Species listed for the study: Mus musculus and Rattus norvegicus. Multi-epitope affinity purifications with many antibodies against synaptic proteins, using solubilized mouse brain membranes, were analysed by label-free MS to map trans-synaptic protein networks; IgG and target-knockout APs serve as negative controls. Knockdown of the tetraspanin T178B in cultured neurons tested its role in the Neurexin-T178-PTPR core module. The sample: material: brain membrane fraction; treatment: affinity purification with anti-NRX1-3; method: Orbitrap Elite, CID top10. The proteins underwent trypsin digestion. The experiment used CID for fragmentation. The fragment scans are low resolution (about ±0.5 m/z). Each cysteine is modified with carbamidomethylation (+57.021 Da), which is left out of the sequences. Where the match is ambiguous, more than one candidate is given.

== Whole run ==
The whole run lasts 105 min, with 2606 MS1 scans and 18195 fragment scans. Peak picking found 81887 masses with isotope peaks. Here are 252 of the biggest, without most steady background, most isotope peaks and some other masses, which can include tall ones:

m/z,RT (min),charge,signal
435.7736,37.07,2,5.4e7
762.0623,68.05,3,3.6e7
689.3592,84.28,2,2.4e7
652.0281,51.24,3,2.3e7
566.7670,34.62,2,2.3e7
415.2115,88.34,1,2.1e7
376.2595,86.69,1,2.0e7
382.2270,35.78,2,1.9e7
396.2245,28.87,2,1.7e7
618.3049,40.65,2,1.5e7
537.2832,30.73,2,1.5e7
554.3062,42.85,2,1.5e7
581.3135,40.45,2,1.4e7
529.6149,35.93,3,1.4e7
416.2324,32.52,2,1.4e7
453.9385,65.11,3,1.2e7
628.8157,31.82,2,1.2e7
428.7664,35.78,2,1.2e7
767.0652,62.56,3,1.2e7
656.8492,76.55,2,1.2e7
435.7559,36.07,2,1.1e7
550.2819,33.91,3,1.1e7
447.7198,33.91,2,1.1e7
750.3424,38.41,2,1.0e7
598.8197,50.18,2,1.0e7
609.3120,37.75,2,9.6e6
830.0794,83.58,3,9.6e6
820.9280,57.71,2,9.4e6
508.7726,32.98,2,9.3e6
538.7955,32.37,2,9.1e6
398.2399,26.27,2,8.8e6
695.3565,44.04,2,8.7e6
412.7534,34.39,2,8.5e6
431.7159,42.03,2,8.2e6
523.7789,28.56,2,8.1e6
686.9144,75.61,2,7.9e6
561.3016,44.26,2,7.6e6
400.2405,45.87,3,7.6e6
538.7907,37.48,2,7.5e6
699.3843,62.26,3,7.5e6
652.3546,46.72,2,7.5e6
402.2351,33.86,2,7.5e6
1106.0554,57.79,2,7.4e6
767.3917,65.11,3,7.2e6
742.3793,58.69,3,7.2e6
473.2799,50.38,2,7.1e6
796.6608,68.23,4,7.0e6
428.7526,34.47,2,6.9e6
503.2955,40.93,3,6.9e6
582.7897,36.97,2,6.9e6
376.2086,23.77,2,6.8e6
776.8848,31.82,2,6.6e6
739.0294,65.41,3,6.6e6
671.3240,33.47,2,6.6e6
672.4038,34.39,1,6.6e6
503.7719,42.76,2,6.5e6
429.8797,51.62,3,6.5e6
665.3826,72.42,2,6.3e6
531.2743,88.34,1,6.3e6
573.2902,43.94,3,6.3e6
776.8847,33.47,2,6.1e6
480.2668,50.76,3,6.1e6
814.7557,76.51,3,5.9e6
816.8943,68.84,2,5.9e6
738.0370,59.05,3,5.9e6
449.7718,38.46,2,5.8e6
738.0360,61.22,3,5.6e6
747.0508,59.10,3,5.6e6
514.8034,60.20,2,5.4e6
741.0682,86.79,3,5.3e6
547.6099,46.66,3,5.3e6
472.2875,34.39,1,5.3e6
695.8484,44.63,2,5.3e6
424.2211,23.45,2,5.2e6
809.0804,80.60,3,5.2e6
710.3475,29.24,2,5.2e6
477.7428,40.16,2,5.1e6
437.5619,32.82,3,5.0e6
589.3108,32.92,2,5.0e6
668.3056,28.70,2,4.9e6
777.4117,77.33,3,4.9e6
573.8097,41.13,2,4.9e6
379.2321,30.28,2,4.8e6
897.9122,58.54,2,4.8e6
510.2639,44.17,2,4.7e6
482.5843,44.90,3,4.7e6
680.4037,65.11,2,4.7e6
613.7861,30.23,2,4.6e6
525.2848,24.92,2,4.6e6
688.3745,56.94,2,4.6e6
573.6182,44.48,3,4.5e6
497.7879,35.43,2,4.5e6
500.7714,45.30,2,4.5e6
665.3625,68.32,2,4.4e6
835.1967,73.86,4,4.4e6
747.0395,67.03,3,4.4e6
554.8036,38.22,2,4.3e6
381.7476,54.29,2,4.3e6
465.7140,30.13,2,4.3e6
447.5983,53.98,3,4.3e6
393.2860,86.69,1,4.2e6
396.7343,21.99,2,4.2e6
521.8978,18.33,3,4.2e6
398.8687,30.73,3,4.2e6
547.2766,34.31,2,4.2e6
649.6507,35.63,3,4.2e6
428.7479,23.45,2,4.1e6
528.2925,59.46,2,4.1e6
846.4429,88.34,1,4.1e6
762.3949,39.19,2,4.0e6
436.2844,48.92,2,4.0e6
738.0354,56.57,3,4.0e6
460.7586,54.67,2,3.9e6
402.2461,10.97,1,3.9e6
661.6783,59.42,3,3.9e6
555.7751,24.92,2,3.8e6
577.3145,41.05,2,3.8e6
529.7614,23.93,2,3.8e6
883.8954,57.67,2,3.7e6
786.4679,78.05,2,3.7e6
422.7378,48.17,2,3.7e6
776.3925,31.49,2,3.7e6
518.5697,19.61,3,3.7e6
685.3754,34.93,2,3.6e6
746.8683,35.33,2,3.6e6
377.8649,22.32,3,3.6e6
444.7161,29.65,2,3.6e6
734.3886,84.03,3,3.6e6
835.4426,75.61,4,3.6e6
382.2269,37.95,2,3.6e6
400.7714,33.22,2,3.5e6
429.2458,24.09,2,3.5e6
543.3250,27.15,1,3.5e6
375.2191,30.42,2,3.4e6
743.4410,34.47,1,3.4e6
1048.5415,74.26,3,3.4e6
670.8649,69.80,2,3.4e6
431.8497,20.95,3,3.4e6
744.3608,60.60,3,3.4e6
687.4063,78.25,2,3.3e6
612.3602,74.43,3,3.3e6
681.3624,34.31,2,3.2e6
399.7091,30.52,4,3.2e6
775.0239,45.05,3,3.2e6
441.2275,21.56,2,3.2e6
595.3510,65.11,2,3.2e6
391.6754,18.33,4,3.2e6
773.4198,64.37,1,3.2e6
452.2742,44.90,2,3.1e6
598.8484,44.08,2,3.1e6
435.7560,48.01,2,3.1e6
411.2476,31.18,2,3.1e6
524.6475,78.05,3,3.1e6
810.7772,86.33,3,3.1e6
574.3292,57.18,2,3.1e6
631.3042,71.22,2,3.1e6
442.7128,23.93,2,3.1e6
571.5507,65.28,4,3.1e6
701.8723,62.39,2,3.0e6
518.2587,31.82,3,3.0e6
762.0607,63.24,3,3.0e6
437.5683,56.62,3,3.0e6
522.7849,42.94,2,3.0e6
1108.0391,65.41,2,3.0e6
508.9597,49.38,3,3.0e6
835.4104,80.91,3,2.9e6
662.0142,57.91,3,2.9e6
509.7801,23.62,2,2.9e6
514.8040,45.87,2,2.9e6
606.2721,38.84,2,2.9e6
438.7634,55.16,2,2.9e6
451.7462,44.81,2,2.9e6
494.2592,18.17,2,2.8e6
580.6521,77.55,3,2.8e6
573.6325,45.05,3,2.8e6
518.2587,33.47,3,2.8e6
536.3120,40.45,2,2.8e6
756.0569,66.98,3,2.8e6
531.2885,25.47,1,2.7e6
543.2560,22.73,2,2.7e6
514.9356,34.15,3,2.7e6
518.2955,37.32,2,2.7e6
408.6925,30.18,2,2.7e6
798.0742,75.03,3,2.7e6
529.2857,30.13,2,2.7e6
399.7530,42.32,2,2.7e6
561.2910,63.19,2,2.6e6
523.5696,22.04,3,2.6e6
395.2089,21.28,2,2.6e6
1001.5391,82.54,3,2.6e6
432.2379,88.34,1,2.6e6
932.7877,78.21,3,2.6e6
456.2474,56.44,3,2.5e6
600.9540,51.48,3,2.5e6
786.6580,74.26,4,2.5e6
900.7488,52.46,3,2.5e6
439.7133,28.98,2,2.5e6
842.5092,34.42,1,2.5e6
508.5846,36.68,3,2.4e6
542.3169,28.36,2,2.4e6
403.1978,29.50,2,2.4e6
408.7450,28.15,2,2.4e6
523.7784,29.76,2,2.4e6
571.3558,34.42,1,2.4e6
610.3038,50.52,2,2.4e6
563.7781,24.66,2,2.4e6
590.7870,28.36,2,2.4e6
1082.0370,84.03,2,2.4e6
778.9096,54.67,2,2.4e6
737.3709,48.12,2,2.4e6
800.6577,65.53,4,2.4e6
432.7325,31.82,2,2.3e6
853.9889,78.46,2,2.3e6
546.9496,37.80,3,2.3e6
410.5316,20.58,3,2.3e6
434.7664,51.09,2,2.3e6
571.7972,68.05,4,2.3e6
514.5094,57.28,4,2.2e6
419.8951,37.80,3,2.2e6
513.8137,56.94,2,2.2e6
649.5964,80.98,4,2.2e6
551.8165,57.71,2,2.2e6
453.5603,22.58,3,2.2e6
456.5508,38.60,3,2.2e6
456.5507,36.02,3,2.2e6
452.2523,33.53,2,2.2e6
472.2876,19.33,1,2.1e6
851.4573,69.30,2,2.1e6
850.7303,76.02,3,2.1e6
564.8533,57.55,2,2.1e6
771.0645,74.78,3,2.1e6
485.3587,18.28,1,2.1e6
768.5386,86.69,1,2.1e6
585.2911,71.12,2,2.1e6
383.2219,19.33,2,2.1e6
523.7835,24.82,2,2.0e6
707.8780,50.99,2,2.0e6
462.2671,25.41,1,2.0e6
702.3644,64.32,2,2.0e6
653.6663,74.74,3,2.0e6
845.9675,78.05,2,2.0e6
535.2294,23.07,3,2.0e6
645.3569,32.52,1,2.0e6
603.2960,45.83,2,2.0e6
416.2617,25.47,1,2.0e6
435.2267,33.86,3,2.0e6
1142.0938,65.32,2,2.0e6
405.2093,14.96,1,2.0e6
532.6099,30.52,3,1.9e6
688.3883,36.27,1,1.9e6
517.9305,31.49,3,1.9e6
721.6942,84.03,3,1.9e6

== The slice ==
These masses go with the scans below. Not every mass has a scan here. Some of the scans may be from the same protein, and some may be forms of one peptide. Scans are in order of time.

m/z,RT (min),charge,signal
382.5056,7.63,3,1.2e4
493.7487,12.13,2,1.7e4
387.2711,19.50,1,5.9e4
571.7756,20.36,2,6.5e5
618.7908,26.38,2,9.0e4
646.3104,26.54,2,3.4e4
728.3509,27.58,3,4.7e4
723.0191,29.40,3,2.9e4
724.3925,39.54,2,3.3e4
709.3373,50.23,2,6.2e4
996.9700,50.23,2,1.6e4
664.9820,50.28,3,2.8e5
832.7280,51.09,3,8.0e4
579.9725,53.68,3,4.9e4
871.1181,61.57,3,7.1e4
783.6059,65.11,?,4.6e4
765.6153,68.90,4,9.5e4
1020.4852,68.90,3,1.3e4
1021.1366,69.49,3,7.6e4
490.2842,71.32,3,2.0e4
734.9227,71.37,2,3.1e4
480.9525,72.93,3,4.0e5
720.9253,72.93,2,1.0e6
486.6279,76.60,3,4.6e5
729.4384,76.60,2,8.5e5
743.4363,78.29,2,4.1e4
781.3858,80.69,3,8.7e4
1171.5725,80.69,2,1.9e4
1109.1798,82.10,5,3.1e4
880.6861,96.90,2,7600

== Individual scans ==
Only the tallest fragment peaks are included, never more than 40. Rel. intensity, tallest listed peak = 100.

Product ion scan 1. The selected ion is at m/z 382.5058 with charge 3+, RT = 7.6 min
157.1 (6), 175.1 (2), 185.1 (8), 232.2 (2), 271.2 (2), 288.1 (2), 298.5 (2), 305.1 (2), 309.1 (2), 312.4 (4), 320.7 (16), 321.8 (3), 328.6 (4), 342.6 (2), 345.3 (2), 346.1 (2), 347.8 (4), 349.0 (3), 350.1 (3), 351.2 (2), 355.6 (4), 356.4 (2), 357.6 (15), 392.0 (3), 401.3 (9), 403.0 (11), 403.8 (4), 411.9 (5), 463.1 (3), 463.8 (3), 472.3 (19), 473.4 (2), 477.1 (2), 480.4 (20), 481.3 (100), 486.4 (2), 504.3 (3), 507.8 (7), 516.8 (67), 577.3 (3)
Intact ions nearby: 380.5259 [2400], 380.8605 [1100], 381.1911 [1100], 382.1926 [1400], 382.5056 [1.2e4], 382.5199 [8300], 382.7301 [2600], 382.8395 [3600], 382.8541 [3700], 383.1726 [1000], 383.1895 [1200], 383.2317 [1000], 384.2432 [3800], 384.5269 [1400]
Annotation: 175.1: y1 | 185.1: b2 | 232.2: y2 | 328.6: b6(2+) | 345.3: b3 | 357.6: y6(2+) | 401.3: y7(2+) | 472.3: y8-18(2+) or y4-18 | 481.3: y8(2+) | 516.8: y9(2+) | 577.3: y5
Rank 1: LACSHSEEGR (prob. 99%)
Protein: Neuron-specific vesicular protein calcyon (Caly, Q9DCA7)

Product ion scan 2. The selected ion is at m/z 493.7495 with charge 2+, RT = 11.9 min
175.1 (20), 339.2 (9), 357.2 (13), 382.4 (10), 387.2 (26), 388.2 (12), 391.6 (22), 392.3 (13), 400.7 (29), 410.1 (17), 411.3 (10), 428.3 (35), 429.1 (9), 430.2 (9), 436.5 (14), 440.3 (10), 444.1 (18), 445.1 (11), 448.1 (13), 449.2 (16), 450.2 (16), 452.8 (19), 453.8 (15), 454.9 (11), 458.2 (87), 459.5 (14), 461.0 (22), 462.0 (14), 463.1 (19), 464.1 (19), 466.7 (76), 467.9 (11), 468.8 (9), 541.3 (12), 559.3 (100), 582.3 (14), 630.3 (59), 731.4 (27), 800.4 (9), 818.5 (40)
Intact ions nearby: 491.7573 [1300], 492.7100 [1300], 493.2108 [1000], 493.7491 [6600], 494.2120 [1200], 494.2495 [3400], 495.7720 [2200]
Annotation: 175.1: y1 | 339.2: b4-18 | 357.2: b4 | 387.2: y3 | 428.3: b5 | 429.1: b5 iso1 | 458.2: y9(2+) | 541.3: y5-18 | 559.3: y5 | 582.3: b7-18 | 630.3: y6 | 731.4: y7 | 800.4: y8-18 | 818.5: y8
Rank 1: APSTAATPDR (prob. 99%)
Protein: Complement C1q-like protein 3 (C1ql3, Q9ESN4)

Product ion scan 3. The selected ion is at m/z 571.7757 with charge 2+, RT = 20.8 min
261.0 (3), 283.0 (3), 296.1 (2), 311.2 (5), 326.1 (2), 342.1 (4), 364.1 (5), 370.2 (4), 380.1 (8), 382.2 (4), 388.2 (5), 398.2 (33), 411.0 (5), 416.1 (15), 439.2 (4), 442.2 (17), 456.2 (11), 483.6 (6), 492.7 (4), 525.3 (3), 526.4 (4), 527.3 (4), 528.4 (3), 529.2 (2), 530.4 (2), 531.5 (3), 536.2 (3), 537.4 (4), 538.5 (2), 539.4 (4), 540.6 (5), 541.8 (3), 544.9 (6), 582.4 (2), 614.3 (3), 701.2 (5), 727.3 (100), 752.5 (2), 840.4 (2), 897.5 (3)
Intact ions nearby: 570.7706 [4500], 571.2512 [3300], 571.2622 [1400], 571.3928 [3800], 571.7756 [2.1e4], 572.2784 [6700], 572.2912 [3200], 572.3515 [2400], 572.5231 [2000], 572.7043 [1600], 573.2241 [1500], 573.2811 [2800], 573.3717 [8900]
Annotation: nothing assigned
Rank 1: unassigned

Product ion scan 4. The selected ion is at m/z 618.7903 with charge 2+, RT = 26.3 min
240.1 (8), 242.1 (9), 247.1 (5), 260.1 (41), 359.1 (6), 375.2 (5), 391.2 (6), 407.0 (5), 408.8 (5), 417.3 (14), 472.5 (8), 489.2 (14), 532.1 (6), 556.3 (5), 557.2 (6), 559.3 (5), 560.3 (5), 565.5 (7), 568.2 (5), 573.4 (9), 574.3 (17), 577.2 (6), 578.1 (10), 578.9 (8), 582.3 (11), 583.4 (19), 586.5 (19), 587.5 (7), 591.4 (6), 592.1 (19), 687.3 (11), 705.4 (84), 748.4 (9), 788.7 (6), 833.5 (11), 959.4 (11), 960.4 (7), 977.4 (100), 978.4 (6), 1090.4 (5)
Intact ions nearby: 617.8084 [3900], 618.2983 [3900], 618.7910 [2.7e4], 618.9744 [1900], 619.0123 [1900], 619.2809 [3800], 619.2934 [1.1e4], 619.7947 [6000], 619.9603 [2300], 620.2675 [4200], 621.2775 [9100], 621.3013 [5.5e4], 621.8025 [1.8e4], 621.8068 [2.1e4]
Annotation: 242.1: y2-18 | 247.1: a2 | 260.1: y2 | 375.2: y3 | 417.3: y7(2+) | 489.2: y4 | 591.4: a5 | 687.3: y6-18 | 705.4: y6 | 748.4: b6 | 833.5: y7 | 959.4: b8-18 | 977.4: b8 | 978.4: b8 iso1 | 1090.4: b9
Rank 1: [-17.0265]-QYEKSENDLK (prob. 90%)
Protein: 26S proteasome regulatory subunit 10B (Psmc6, P62334)

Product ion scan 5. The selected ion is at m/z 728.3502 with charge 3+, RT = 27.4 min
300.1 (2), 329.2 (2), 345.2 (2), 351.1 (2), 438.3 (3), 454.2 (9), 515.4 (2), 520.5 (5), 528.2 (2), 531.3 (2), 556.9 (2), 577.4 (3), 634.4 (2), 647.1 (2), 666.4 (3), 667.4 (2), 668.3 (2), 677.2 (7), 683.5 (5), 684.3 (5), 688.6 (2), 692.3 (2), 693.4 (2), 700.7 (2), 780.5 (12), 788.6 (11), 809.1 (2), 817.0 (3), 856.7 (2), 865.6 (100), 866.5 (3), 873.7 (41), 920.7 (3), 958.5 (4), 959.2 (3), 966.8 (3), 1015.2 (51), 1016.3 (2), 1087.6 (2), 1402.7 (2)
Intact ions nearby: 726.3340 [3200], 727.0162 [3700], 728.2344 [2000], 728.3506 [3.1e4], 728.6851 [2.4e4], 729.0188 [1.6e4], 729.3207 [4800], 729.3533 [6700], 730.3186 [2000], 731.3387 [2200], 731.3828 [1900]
Annotation: 345.2: y3 | 438.3: b10(2+) | 454.2: b5 | 556.9: y11(2+) | 577.4: y18(3+) | 677.2: y21(3+) | 683.5: y14(2+) | 780.5: y16(2+) | 788.6: y7 | 865.6: y18(2+) | 1015.2: y21(2+)
Rank 1: GPP[+15.9949]GEP[+15.9949]GPPGPVGPP[+15.9949]GEKGEP[+15.9949]GR (prob. 45%) or GPP[+15.9949]GEP[+15.9949]GPP[+15.9949]GPVGPPGEKGEP[+15.9949]GR (prob. 5%)
The peaks do not settle the modification site.
Protein: Complement C1q-like protein 3 (C1ql3, Q9ESN4), if the peptide is right

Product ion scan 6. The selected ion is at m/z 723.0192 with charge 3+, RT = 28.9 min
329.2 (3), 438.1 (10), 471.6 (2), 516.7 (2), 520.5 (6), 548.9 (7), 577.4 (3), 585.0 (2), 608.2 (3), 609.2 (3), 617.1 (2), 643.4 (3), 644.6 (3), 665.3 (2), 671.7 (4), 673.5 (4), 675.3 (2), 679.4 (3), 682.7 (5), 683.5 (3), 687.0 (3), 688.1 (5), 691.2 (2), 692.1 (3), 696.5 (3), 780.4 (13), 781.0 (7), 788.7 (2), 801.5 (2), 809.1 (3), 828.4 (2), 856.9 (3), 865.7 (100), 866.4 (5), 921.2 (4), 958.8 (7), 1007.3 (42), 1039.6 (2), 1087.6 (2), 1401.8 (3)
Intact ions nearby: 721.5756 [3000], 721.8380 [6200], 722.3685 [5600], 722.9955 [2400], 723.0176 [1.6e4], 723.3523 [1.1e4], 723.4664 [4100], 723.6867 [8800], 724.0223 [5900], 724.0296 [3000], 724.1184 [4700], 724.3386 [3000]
Annotation: 329.2: y3 | 438.1: b5 | 548.9: y11(2+) | 608.2: b7 | 643.4: y6 | 675.3: y14(2+) | 780.4: y16(2+) | 809.1: y17(2+) | 865.7: y18(2+) | 958.8: y20(2+) | 1007.3: y21(2+) | 1039.6: y10
Rank 1: GPPGEP[+15.9949]GPP[+15.9949]GPVGPP[+15.9949]GEKGEPGR (prob. 65%)
Protein: Complement C1q-like protein 3 (C1ql3, Q9ESN4), if the peptide is right

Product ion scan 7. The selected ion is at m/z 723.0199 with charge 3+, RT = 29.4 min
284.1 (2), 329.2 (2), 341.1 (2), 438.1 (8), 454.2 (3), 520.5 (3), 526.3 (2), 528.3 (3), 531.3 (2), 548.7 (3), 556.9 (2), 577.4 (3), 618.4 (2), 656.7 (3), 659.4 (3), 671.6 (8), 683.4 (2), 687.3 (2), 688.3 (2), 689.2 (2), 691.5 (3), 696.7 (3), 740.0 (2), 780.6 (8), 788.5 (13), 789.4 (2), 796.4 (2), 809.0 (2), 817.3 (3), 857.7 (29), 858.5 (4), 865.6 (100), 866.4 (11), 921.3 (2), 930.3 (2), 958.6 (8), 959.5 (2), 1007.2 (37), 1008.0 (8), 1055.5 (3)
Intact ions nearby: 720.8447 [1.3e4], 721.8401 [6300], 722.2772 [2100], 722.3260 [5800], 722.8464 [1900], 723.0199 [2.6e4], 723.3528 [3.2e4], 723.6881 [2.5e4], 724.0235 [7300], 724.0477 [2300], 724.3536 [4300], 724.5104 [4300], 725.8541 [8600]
Annotation: 438.1: b5 | 577.4: y18(3+) | 659.4: y6 | 671.6: y21(3+) | 780.6: y16(2+) | 788.5: y7 | 789.4: y7 iso1 | 809.0: y17(2+) | 865.6: y18(2+) | 1007.2: y21(2+)
Rank 1: GPPGEP[+15.9949]GPPGPVGPP[+15.9949]GEKGEP[+15.9949]GR (prob. 40%) or GPP[+15.9949]GEPGPPGPVGPP[+15.9949]GEKGEP[+15.9949]GR (prob. 10%) or GPPGEPGPP[+15.9949]GPVGPP[+15.9949]GEKGEP[+15.9949]GR (prob. 5%) or GPPGEP[+15.9949]GPP[+15.9949]GPVGPPGEKGEP[+15.9949]GR (prob. 5%)
The peaks do not settle the modification site.
Protein: Complement C1q-like protein 3 (C1ql3, Q9ESN4), if the peptide is right

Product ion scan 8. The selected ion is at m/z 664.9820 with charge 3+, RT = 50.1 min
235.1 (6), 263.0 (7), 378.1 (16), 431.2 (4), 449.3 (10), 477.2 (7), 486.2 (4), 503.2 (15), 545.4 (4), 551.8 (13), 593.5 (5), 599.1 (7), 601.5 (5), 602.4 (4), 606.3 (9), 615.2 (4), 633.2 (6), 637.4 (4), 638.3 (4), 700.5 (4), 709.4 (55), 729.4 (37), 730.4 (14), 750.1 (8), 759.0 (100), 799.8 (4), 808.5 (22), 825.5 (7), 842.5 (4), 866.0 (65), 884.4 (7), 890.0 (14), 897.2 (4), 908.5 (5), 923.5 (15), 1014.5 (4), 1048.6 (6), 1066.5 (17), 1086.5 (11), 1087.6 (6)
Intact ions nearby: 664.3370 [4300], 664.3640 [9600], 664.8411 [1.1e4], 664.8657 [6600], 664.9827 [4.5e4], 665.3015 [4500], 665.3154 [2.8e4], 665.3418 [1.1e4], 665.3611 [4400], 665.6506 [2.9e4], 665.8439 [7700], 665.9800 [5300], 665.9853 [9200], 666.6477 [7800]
Annotation: 235.1: a2 | 263.0: b2 | 378.1: b3 | 449.3: a4 | 477.2: b4 | 486.2: y5-17 | 503.2: y5 | 545.4: y10(2+) | 709.4: y13(2+) | 759.0: y14(2+) | 808.5: y15(2+) | 866.0: y16(2+) | 923.5: y17(2+)
Rank 1: FDDVVTNLGNHYDPTTGK (prob. 99%)
Protein: Complement C1q-like protein 3 (C1ql3, Q9ESN4) (or a close relative)

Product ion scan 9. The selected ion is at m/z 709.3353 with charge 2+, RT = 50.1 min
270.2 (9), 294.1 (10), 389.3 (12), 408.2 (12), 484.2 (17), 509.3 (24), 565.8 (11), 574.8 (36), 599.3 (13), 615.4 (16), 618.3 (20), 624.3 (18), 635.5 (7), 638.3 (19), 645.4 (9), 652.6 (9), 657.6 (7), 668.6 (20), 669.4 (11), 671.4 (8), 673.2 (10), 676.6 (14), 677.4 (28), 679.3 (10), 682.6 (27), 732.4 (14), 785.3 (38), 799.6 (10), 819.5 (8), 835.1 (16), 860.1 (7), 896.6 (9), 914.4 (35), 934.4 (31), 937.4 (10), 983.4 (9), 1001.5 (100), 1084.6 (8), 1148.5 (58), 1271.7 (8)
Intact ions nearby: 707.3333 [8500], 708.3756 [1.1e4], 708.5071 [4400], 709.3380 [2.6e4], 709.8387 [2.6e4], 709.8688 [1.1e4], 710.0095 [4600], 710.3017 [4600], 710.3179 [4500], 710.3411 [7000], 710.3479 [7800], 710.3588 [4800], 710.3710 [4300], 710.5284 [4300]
Annotation: 270.2: b3 | 294.1: y2 | 389.3: a4 | 408.2: y3 | 509.3: y4 | 565.8: y9-18(2+) | 574.8: y9(2+) | 615.4: y10-18(2+) or b6-18 | 624.3: y10(2+) | 638.3: y5 | 785.3: y6 | 914.4: y7 | 983.4: y8-18 | 1001.5: y8 | 1148.5: y9 | 1271.7: b11
Rank 1: LGVFSEM[+15.9949]ETNFK (prob. 99%)
Protein: Acidic fibroblast growth factor intracellular-binding protein (Fibp, Q9JI19)

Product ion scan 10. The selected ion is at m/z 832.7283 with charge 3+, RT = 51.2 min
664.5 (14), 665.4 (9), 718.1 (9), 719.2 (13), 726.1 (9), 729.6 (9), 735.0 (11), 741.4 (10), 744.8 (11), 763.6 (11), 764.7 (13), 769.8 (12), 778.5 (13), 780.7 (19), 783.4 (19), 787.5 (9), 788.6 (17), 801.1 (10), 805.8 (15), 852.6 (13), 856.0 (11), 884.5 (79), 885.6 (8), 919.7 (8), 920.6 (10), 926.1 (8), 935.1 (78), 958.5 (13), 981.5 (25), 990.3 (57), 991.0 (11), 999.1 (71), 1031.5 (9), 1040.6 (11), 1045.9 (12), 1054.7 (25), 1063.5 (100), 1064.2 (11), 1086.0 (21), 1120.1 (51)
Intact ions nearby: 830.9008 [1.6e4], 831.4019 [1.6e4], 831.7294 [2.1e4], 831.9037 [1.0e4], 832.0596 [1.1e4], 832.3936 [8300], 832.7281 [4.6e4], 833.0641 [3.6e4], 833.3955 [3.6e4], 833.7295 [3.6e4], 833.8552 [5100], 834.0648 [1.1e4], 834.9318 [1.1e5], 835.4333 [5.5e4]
Annotation: 719.2: y12(2+) or y5-18 | 769.8: y13(2+) | 856.0: y15(2+) | 884.5: y16(2+) | 935.1: y17(2+) | 958.5: b10 | 999.1: y18(2+) | 1040.6: y8 | 1063.5: y19(2+) | 1120.1: y20(2+)
Rank 1: SGILEQTGATTGVLQSDTM[+15.9949]DHYR (prob. 90%)
Protein: Acidic fibroblast growth factor intracellular-binding protein (Fibp, Q9JI19)

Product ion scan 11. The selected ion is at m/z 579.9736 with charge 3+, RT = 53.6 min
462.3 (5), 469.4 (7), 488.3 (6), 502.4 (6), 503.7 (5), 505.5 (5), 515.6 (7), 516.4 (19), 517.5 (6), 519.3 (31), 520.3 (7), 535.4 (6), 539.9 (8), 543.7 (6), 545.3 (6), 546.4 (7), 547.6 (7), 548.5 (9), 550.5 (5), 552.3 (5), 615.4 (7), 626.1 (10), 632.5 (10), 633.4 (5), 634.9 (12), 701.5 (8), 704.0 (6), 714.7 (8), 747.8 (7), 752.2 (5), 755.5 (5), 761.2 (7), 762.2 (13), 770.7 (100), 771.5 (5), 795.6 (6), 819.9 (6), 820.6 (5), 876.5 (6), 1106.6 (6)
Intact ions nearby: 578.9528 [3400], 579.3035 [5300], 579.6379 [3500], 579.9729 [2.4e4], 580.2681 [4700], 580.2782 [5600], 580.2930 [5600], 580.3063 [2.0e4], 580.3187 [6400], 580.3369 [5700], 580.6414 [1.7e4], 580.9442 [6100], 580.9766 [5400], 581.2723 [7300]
Annotation: 488.3: b5 | 519.3: y5 | 520.3: y5 iso1 | 615.4: y6-17 | 626.1: y11(2+) | 632.5: y6 | 633.4: y6 iso1 | 770.7: y14(2+) | 795.6: y7 | 819.9: y15(2+) | 1106.6: b10
Rank 1: VVS[+27.9949]SSIVDKYIGESAR (prob. 15%) or VVSS[+27.9949]SIVDKYIGESAR (prob. 10%) or VVSSS[+27.9949]IVDKYIGESAR (prob. 10%)
The peaks do not settle the modification site.
Protein: 26S proteasome regulatory subunit 10B (Psmc6, P62334), if the peptide is right

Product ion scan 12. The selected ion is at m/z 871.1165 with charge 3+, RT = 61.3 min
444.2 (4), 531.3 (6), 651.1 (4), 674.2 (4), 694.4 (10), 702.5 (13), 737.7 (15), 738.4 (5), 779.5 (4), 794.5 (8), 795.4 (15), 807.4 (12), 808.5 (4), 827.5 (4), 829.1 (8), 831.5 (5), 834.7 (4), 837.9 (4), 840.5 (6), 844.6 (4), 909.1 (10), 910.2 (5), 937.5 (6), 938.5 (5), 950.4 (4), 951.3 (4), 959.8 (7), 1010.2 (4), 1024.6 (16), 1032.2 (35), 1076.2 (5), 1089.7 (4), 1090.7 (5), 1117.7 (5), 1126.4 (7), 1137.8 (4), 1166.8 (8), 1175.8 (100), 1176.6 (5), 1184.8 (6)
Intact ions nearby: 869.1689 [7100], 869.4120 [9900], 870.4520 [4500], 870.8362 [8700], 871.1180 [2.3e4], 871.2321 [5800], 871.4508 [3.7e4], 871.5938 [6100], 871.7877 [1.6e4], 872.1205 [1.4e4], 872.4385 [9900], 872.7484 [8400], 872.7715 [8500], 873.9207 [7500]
Annotation: 444.2: y4 | 531.3: y5 | 694.4: y6 | 702.5: b16(2+) | 737.7: b17(2+) | 794.5: b18(2+) | 795.4: y7 | 807.4: b9 | 808.5: b9 iso1 | 829.1: b19-18(2+) | 909.1: b21(2+) | 937.5: y9 | 950.4: b22-18(2+) | 1024.6: y10 | 1032.2: b23-18(2+) | 1175.8: b26-18(2+) | 1184.8: b26(2+)
Rank 1: QGLP[+15.9949]GPP[+15.9949]GAP[+15.9949]GLNAAGAISAATYSTVPK (prob. 35%)
Protein: Complement C1q-like protein 3 (C1ql3, Q9ESN4), if the peptide is right

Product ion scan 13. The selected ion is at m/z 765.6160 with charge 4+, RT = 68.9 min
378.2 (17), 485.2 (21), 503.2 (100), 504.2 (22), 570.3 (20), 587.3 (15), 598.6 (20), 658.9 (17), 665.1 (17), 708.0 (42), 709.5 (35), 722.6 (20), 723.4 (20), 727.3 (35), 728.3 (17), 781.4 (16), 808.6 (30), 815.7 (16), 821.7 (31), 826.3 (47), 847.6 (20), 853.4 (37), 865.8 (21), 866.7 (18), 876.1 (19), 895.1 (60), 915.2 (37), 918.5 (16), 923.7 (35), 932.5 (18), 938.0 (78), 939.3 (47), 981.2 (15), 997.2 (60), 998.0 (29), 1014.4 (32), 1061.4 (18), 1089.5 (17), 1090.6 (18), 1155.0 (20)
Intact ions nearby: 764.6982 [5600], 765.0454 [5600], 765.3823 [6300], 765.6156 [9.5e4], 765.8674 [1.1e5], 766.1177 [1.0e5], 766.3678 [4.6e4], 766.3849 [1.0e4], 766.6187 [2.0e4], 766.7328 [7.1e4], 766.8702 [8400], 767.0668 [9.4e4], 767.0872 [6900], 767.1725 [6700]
Compared with scan 8, the neutral mass is about 1066.51 Da heavier. Shared peaks include that scan's y5, y13(2+), y15(2+), y16(2+) and y17(2+).
Annotation: 378.2: b3 | 485.2: y5-18 | 503.2: y5 | 504.2: y5 iso1 | 570.3: a5 | 665.1: y18(3+) or b11(2+) | 708.0: y19(3+) | 709.5: y13(2+) | 727.3: b6 | 728.3: b6 iso1 | 781.4: y7 | 808.6: y15(2+) | 821.7: y22(3+) or b14(2+) | 826.3: b7 | 853.4: b22(3+) | 865.8: y16(2+) | 876.1: y23(3+) | 895.1: y24(3+) | 918.5: y8 | 923.7: y17(2+) | 938.0: y25(3+) | 939.3: b8 | 997.2: y18(2+) | 1014.4: b18(2+) | 1061.4: y19(2+) | 1089.5: y10
Rank 1: [-17.0265]-QHEGYEVLKFDDVVTNLGNHYDPTTGK (prob. 99%)
Protein: Complement C1q-like protein 3 (C1ql3, Q9ESN4)

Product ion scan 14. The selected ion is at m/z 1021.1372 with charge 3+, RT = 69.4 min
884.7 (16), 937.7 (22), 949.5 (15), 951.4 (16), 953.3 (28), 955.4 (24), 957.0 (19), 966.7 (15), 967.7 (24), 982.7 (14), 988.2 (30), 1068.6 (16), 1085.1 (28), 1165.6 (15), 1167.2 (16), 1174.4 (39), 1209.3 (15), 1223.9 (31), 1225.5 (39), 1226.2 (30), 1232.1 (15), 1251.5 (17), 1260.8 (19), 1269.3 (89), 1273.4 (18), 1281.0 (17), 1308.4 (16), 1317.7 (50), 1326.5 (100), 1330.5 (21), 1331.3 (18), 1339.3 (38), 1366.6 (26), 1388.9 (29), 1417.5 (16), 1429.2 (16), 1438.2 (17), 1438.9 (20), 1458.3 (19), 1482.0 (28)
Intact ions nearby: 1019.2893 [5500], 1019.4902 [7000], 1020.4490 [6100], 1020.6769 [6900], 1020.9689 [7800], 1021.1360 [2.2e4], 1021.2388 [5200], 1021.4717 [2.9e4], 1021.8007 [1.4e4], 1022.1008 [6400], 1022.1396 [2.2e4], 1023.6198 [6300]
Annotation: 951.4: y17(2+) | 955.4: y8-18 | 1167.2: b21(2+) | 1223.9: b22(2+) | 1225.5: y22(2+) | 1458.3: b26(2+)
Rank 1: NGYNYTDQFGESPQEGSLTPFIHNAFK (prob. 50%)
Protein: DNA ligase (Lig4, A6IWS2, Rattus norvegicus), if the peptide is right

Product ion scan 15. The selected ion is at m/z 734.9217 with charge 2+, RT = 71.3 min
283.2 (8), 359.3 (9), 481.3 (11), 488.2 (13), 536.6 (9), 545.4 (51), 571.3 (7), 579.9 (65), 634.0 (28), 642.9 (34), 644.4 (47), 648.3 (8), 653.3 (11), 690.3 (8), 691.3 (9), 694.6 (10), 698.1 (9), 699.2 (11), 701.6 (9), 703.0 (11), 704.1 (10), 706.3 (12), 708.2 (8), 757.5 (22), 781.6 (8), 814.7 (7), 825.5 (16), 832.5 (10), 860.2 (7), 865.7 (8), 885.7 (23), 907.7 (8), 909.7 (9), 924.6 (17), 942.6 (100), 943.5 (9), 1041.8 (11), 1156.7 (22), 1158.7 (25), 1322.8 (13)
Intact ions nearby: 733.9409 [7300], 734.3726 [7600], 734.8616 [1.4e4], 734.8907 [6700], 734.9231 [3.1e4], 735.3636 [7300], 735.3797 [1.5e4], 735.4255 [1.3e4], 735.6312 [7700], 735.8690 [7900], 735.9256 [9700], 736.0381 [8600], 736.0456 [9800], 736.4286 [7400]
Annotation: 359.3: y3 | 545.4: y5 | 634.0: y12-18(2+) | 642.9: y12(2+) | 644.4: y6 | 757.5: y7 | 825.5: b8 | 885.7: y8 | 907.7: b9-17 | 924.6: b9 | 942.6: y9 | 943.5: y9 iso1 | 1041.8: y10 | 1156.7: y11 | 1322.8: b13
Rank 1: ALQS[+27.9949]VGQIVGEVLK (prob. 90%)
Protein: 26S proteasome regulatory subunit 10B (Psmc6, P62334)

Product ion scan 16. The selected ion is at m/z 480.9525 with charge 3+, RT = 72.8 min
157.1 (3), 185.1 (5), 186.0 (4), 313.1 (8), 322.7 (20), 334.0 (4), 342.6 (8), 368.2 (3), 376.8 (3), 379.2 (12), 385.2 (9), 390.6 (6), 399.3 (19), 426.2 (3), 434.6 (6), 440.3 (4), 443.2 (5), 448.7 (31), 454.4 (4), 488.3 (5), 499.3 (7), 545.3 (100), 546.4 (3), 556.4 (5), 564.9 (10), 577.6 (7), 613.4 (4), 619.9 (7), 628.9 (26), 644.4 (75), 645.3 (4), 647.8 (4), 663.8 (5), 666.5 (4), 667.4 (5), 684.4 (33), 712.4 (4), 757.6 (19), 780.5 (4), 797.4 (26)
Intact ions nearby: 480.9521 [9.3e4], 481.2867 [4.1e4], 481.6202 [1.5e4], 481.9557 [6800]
Compared with scan 15, the neutral mass is about 27.99 Da lighter. Recurring here: that scan's y5, y6 and y7. Shifted by that mass, divided by the ion's charge: scan 15's b8 to 797.4, y12(2+) to 628.9.
Annotation: 185.1: b2 | 322.7: y6(2+) | 379.2: y7(2+) | 399.3: b8(2+) | 448.7: b9(2+) | 488.3: y4 | 499.3: b5 | 545.3: y5 | 546.4: y5 iso1 | 564.9: y11(2+) | 628.9: y12(2+) | 644.4: y6 | 645.3: y6 iso1 | 667.4: b7-17 | 684.4: b7 | 757.6: y7 | 780.5: b8-17 | 797.4: b8
Rank 1: ALQSVGQIVGEVLK (prob. 99%)
Protein: 26S proteasome regulatory subunit 10B (Psmc6, P62334)

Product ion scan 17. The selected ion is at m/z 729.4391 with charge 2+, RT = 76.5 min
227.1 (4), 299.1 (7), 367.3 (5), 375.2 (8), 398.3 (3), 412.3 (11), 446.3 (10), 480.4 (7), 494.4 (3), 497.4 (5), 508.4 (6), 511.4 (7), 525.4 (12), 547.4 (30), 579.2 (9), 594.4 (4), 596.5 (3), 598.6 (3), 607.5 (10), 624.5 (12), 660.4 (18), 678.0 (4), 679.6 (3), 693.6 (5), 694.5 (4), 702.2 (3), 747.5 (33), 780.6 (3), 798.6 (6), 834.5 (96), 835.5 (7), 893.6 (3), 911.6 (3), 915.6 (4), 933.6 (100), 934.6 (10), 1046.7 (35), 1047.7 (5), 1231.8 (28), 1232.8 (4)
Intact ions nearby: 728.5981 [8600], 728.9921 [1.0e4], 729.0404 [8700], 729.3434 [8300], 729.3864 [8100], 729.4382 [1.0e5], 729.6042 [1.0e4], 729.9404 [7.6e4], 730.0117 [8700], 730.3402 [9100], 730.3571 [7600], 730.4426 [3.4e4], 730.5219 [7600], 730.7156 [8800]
Annotation: 227.1: b2 | 375.2: y3 | 412.3: b4 | 446.3: y4 | 497.4: a5 | 508.4: b5-17 | 525.4: b5 | 547.4: y5 | 596.5: a6 | 607.5: b6-17 or y12-18(2+) | 624.5: b6 | 660.4: y6 | 693.6: b7-18 | 747.5: y7 | 780.6: b8-18 | 798.6: b8 | 834.5: y8 | 835.5: y8 iso1 | 893.6: b9-18 | 911.6: b9 | 915.6: y9-18 | 933.6: y9 | 934.6: y9 iso1 | 1046.7: y10 | 1047.7: y10 iso1 | 1231.8: y12 | 1232.8: y12 iso1
Rank 1: LIGQIVSSITASLR (prob. 99%)
Protein: Tubulin alpha-1A chain (Tuba1a, P68369) (or a close relative)

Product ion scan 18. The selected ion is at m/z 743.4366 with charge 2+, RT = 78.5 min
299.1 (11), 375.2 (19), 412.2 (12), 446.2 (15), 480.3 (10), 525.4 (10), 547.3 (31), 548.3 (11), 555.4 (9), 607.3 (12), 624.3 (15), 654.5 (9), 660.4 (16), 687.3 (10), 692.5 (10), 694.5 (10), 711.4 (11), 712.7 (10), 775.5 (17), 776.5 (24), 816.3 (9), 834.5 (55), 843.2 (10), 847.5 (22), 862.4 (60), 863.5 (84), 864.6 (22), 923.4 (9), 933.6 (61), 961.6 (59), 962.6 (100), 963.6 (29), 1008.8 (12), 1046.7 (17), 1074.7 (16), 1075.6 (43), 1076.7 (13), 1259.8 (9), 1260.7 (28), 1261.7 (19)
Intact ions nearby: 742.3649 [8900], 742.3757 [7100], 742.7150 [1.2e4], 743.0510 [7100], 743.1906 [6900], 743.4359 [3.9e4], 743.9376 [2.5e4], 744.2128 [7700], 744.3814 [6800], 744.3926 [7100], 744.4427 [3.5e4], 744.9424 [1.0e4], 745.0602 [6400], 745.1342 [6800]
Against scan 17, the neutral mass is about 27.99 Da heavier. Recurring here: scan 17's b4, b5, b6, y3, y4, y5 and y6. Shifted by that mass: scan 17's y7 to 775.5, y8 to 862.4, y9 to 961.6, y10 to 1074.7, y12 to 1259.8.
Annotation: 375.2: y3 | 412.2: b4 | 446.2: y4 | 525.4: b5 | 547.3: y5 | 548.3: y5 iso1 | 607.3: b6-17 | 624.3: b6 | 660.4: y6 | 711.4: b7 | 775.5: y7 | 862.4: y8 | 961.6: y9 | 1074.7: y10 | 1259.8: y12
Rank 1: LIGQIVSS[+27.9949]ITASLR (prob. 90%)
Protein: Tubulin alpha-1A chain (Tuba1a, P68369) (or a close relative)

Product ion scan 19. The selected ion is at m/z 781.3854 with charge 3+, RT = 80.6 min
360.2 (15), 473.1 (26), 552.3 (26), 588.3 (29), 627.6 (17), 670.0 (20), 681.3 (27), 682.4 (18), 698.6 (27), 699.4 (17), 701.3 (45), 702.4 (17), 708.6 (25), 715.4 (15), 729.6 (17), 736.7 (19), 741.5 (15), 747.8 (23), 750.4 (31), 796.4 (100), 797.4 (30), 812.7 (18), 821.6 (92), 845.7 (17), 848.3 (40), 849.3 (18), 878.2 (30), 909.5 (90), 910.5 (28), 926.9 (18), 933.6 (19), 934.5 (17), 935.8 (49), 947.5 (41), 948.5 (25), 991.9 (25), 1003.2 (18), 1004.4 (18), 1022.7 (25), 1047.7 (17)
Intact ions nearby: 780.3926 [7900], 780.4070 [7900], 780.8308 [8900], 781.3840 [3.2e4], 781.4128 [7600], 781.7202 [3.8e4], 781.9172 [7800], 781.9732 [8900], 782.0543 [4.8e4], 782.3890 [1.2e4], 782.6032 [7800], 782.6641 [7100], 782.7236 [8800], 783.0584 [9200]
Annotation: 360.2: b3 | 552.3: y4 | 588.3: b5 | 670.0: y11(2+) | 681.3: y5 | 698.6: y12(2+) | 701.3: b6 | 702.4: b6 iso1 | 708.6: b13-18(2+) | 747.8: y13(2+) | 796.4: y6 | 797.4: y6 iso1 | 821.6: y14(2+) | 848.3: b7 | 849.3: b7 iso1 | 878.2: y15(2+) | 909.5: y7 | 910.5: y7 iso1 | 935.8: y16(2+) | 947.5: b8 | 948.5: b8 iso1 | 991.9: y17(2+) | 1003.2: b18(2+) | 1004.4: b9 or y8-18 | 1047.7: y18-18(2+)
Rank 1: [+42.0106]-TSELDIFVGNTTLIDEDVYR (prob. 99%)
Protein: Acidic fibroblast growth factor intracellular-binding protein (Fibp, Q9JI19)

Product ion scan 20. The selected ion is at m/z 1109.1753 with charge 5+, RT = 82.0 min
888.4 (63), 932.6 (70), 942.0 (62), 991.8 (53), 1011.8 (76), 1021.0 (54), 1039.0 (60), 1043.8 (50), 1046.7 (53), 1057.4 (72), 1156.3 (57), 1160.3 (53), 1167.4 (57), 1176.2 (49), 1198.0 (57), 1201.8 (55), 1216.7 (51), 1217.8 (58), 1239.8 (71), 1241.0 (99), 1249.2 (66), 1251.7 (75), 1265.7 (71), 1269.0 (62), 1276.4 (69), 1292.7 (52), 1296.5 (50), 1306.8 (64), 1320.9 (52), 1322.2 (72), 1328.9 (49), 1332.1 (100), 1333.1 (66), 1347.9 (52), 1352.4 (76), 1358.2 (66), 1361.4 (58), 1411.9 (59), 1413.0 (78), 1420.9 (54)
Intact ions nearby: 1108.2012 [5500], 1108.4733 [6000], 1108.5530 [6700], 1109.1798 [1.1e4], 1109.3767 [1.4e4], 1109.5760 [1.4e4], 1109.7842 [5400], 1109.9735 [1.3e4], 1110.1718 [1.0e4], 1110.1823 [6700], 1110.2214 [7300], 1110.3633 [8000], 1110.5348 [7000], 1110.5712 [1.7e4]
Annotation: nothing assigned
Rank 1: not identified

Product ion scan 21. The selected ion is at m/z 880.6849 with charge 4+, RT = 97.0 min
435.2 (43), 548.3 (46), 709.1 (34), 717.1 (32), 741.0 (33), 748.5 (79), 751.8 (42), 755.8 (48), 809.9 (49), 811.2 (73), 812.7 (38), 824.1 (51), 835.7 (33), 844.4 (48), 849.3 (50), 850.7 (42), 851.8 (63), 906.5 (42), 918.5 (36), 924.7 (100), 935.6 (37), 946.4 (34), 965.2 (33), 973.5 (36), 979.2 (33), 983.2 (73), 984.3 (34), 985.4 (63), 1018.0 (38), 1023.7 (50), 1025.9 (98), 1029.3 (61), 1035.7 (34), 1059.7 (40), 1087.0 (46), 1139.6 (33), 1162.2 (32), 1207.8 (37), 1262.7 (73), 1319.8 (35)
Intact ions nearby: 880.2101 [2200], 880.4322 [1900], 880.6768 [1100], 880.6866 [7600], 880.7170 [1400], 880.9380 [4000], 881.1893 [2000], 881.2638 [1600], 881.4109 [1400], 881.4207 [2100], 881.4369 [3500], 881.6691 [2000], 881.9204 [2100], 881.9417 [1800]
Annotation: 435.2: y3 | 548.3: y4 | 717.1: b13(2+) | 748.5: y6 | 849.3: y7 | 924.7: b27(3+) | 1025.9: b18(2+) | 1319.8: b12
Rank 1: KLADQCTGLQGFLVFHSFGGGTGSGFTSLLMER at M+1 (prob. 40%) or KLADQCTGLQ[+0.9840]GFLVFHSFGGGTGSGFTSLLMER (prob. 25%) or KLADQ[+0.9840]CTGLQGFLVFHSFGGGTGSGFTSLLMER (prob. 10%)
Protein: Tubulin alpha-1A chain (Tuba1a, P68369) (or a close relative), if the peptide is right

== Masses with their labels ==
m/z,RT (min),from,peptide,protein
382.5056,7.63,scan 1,LACSHSEEGR,Caly
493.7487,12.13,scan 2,APSTAATPDR,C1ql3
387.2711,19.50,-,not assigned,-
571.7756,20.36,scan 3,not assigned,-
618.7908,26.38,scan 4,[-17.0265]-QYEKSENDLK,Psmc6
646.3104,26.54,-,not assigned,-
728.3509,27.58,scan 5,GPP[+15.9949]GEP[+15.9949]GPPGPVGPP[+15.9949]GEKGEP[+15.9949]GR (only a guess),"C1ql3, if the peptide is right"
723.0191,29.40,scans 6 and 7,GPPGEP[+15.9949]GPP[+15.9949]GPVGPP[+15.9949]GEKGEPGR (uncertain),"C1ql3, if the peptide is right"
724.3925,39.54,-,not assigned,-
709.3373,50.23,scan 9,LGVFSEM[+15.9949]ETNFK,Fibp
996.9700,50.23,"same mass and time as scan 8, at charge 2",FDDVVTNLGNHYDPTTGK,C1ql3 (or a close relative)
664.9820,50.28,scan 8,FDDVVTNLGNHYDPTTGK,C1ql3 (or a close relative)
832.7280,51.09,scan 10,SGILEQTGATTGVLQSDTM[+15.9949]DHYR,Fibp
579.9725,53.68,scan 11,VVS[+27.9949]SSIVDKYIGESAR (only a guess),"Psmc6, if the peptide is right"
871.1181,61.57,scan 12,QGLP[+15.9949]GPP[+15.9949]GAP[+15.9949]GLNAAGAISAATYSTVPK (only a guess),"C1ql3, if the peptide is right"
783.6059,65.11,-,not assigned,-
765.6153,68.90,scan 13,[-17.0265]-QHEGYEVLKFDDVVTNLGNHYDPTTGK,C1ql3
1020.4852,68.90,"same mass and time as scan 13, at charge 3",[-17.0265]-QHEGYEVLKFDDVVTNLGNHYDPTTGK,C1ql3
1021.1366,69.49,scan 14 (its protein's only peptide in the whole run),NGYNYTDQFGESPQEGSLTPFIHNAFK (uncertain),"Lig4, if the peptide is right (rests on one peptide)"
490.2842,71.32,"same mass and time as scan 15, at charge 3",ALQS[+27.9949]VGQIVGEVLK,Psmc6
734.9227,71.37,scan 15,ALQS[+27.9949]VGQIVGEVLK,Psmc6
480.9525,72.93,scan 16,ALQSVGQIVGEVLK,Psmc6
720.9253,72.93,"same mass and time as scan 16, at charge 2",ALQSVGQIVGEVLK,Psmc6
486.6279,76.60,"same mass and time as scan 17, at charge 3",LIGQIVSSITASLR,Tuba1a (or a close relative)
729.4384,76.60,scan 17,LIGQIVSSITASLR,Tuba1a (or a close relative)
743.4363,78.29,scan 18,LIGQIVSS[+27.9949]ITASLR,Tuba1a (or a close relative)
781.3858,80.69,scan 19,[+42.0106]-TSELDIFVGNTTLIDEDVYR,Fibp
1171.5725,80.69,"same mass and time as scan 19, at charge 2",[+42.0106]-TSELDIFVGNTTLIDEDVYR,Fibp
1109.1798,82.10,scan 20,not assigned,-
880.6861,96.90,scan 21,KLADQCTGLQGFLVFHSFGGGTGSGFTSLLMER at M+1 (only a guess),"Tuba1a (or a close relative), if the peptide is right"

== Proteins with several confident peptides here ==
- Scans 2, 8 and 13: 3 peptides of Complement C1q-like protein 3 (C1ql3, Q9ESN4). These scans cover residues 40-49 and 136-162 of its 255 residues. 1 of the peptides could also come from a close relative. Scans 5, 6, 7 and 12 may belong here too.
- Scans 4, 15 and 16: 2 peptides of 26S proteasome regulatory subunit 10B (Psmc6, P62334). These scans cover residues 39-62 of its 389 residues. Scan 11 may belong here too.
- Scans 9, 10 and 19: 3 peptides of Acidic fibroblast growth factor intracellular-binding protein (Fibp, Q9JI19). These scans cover residues 2-21, 39-61 and 262-273 of its 357 residues.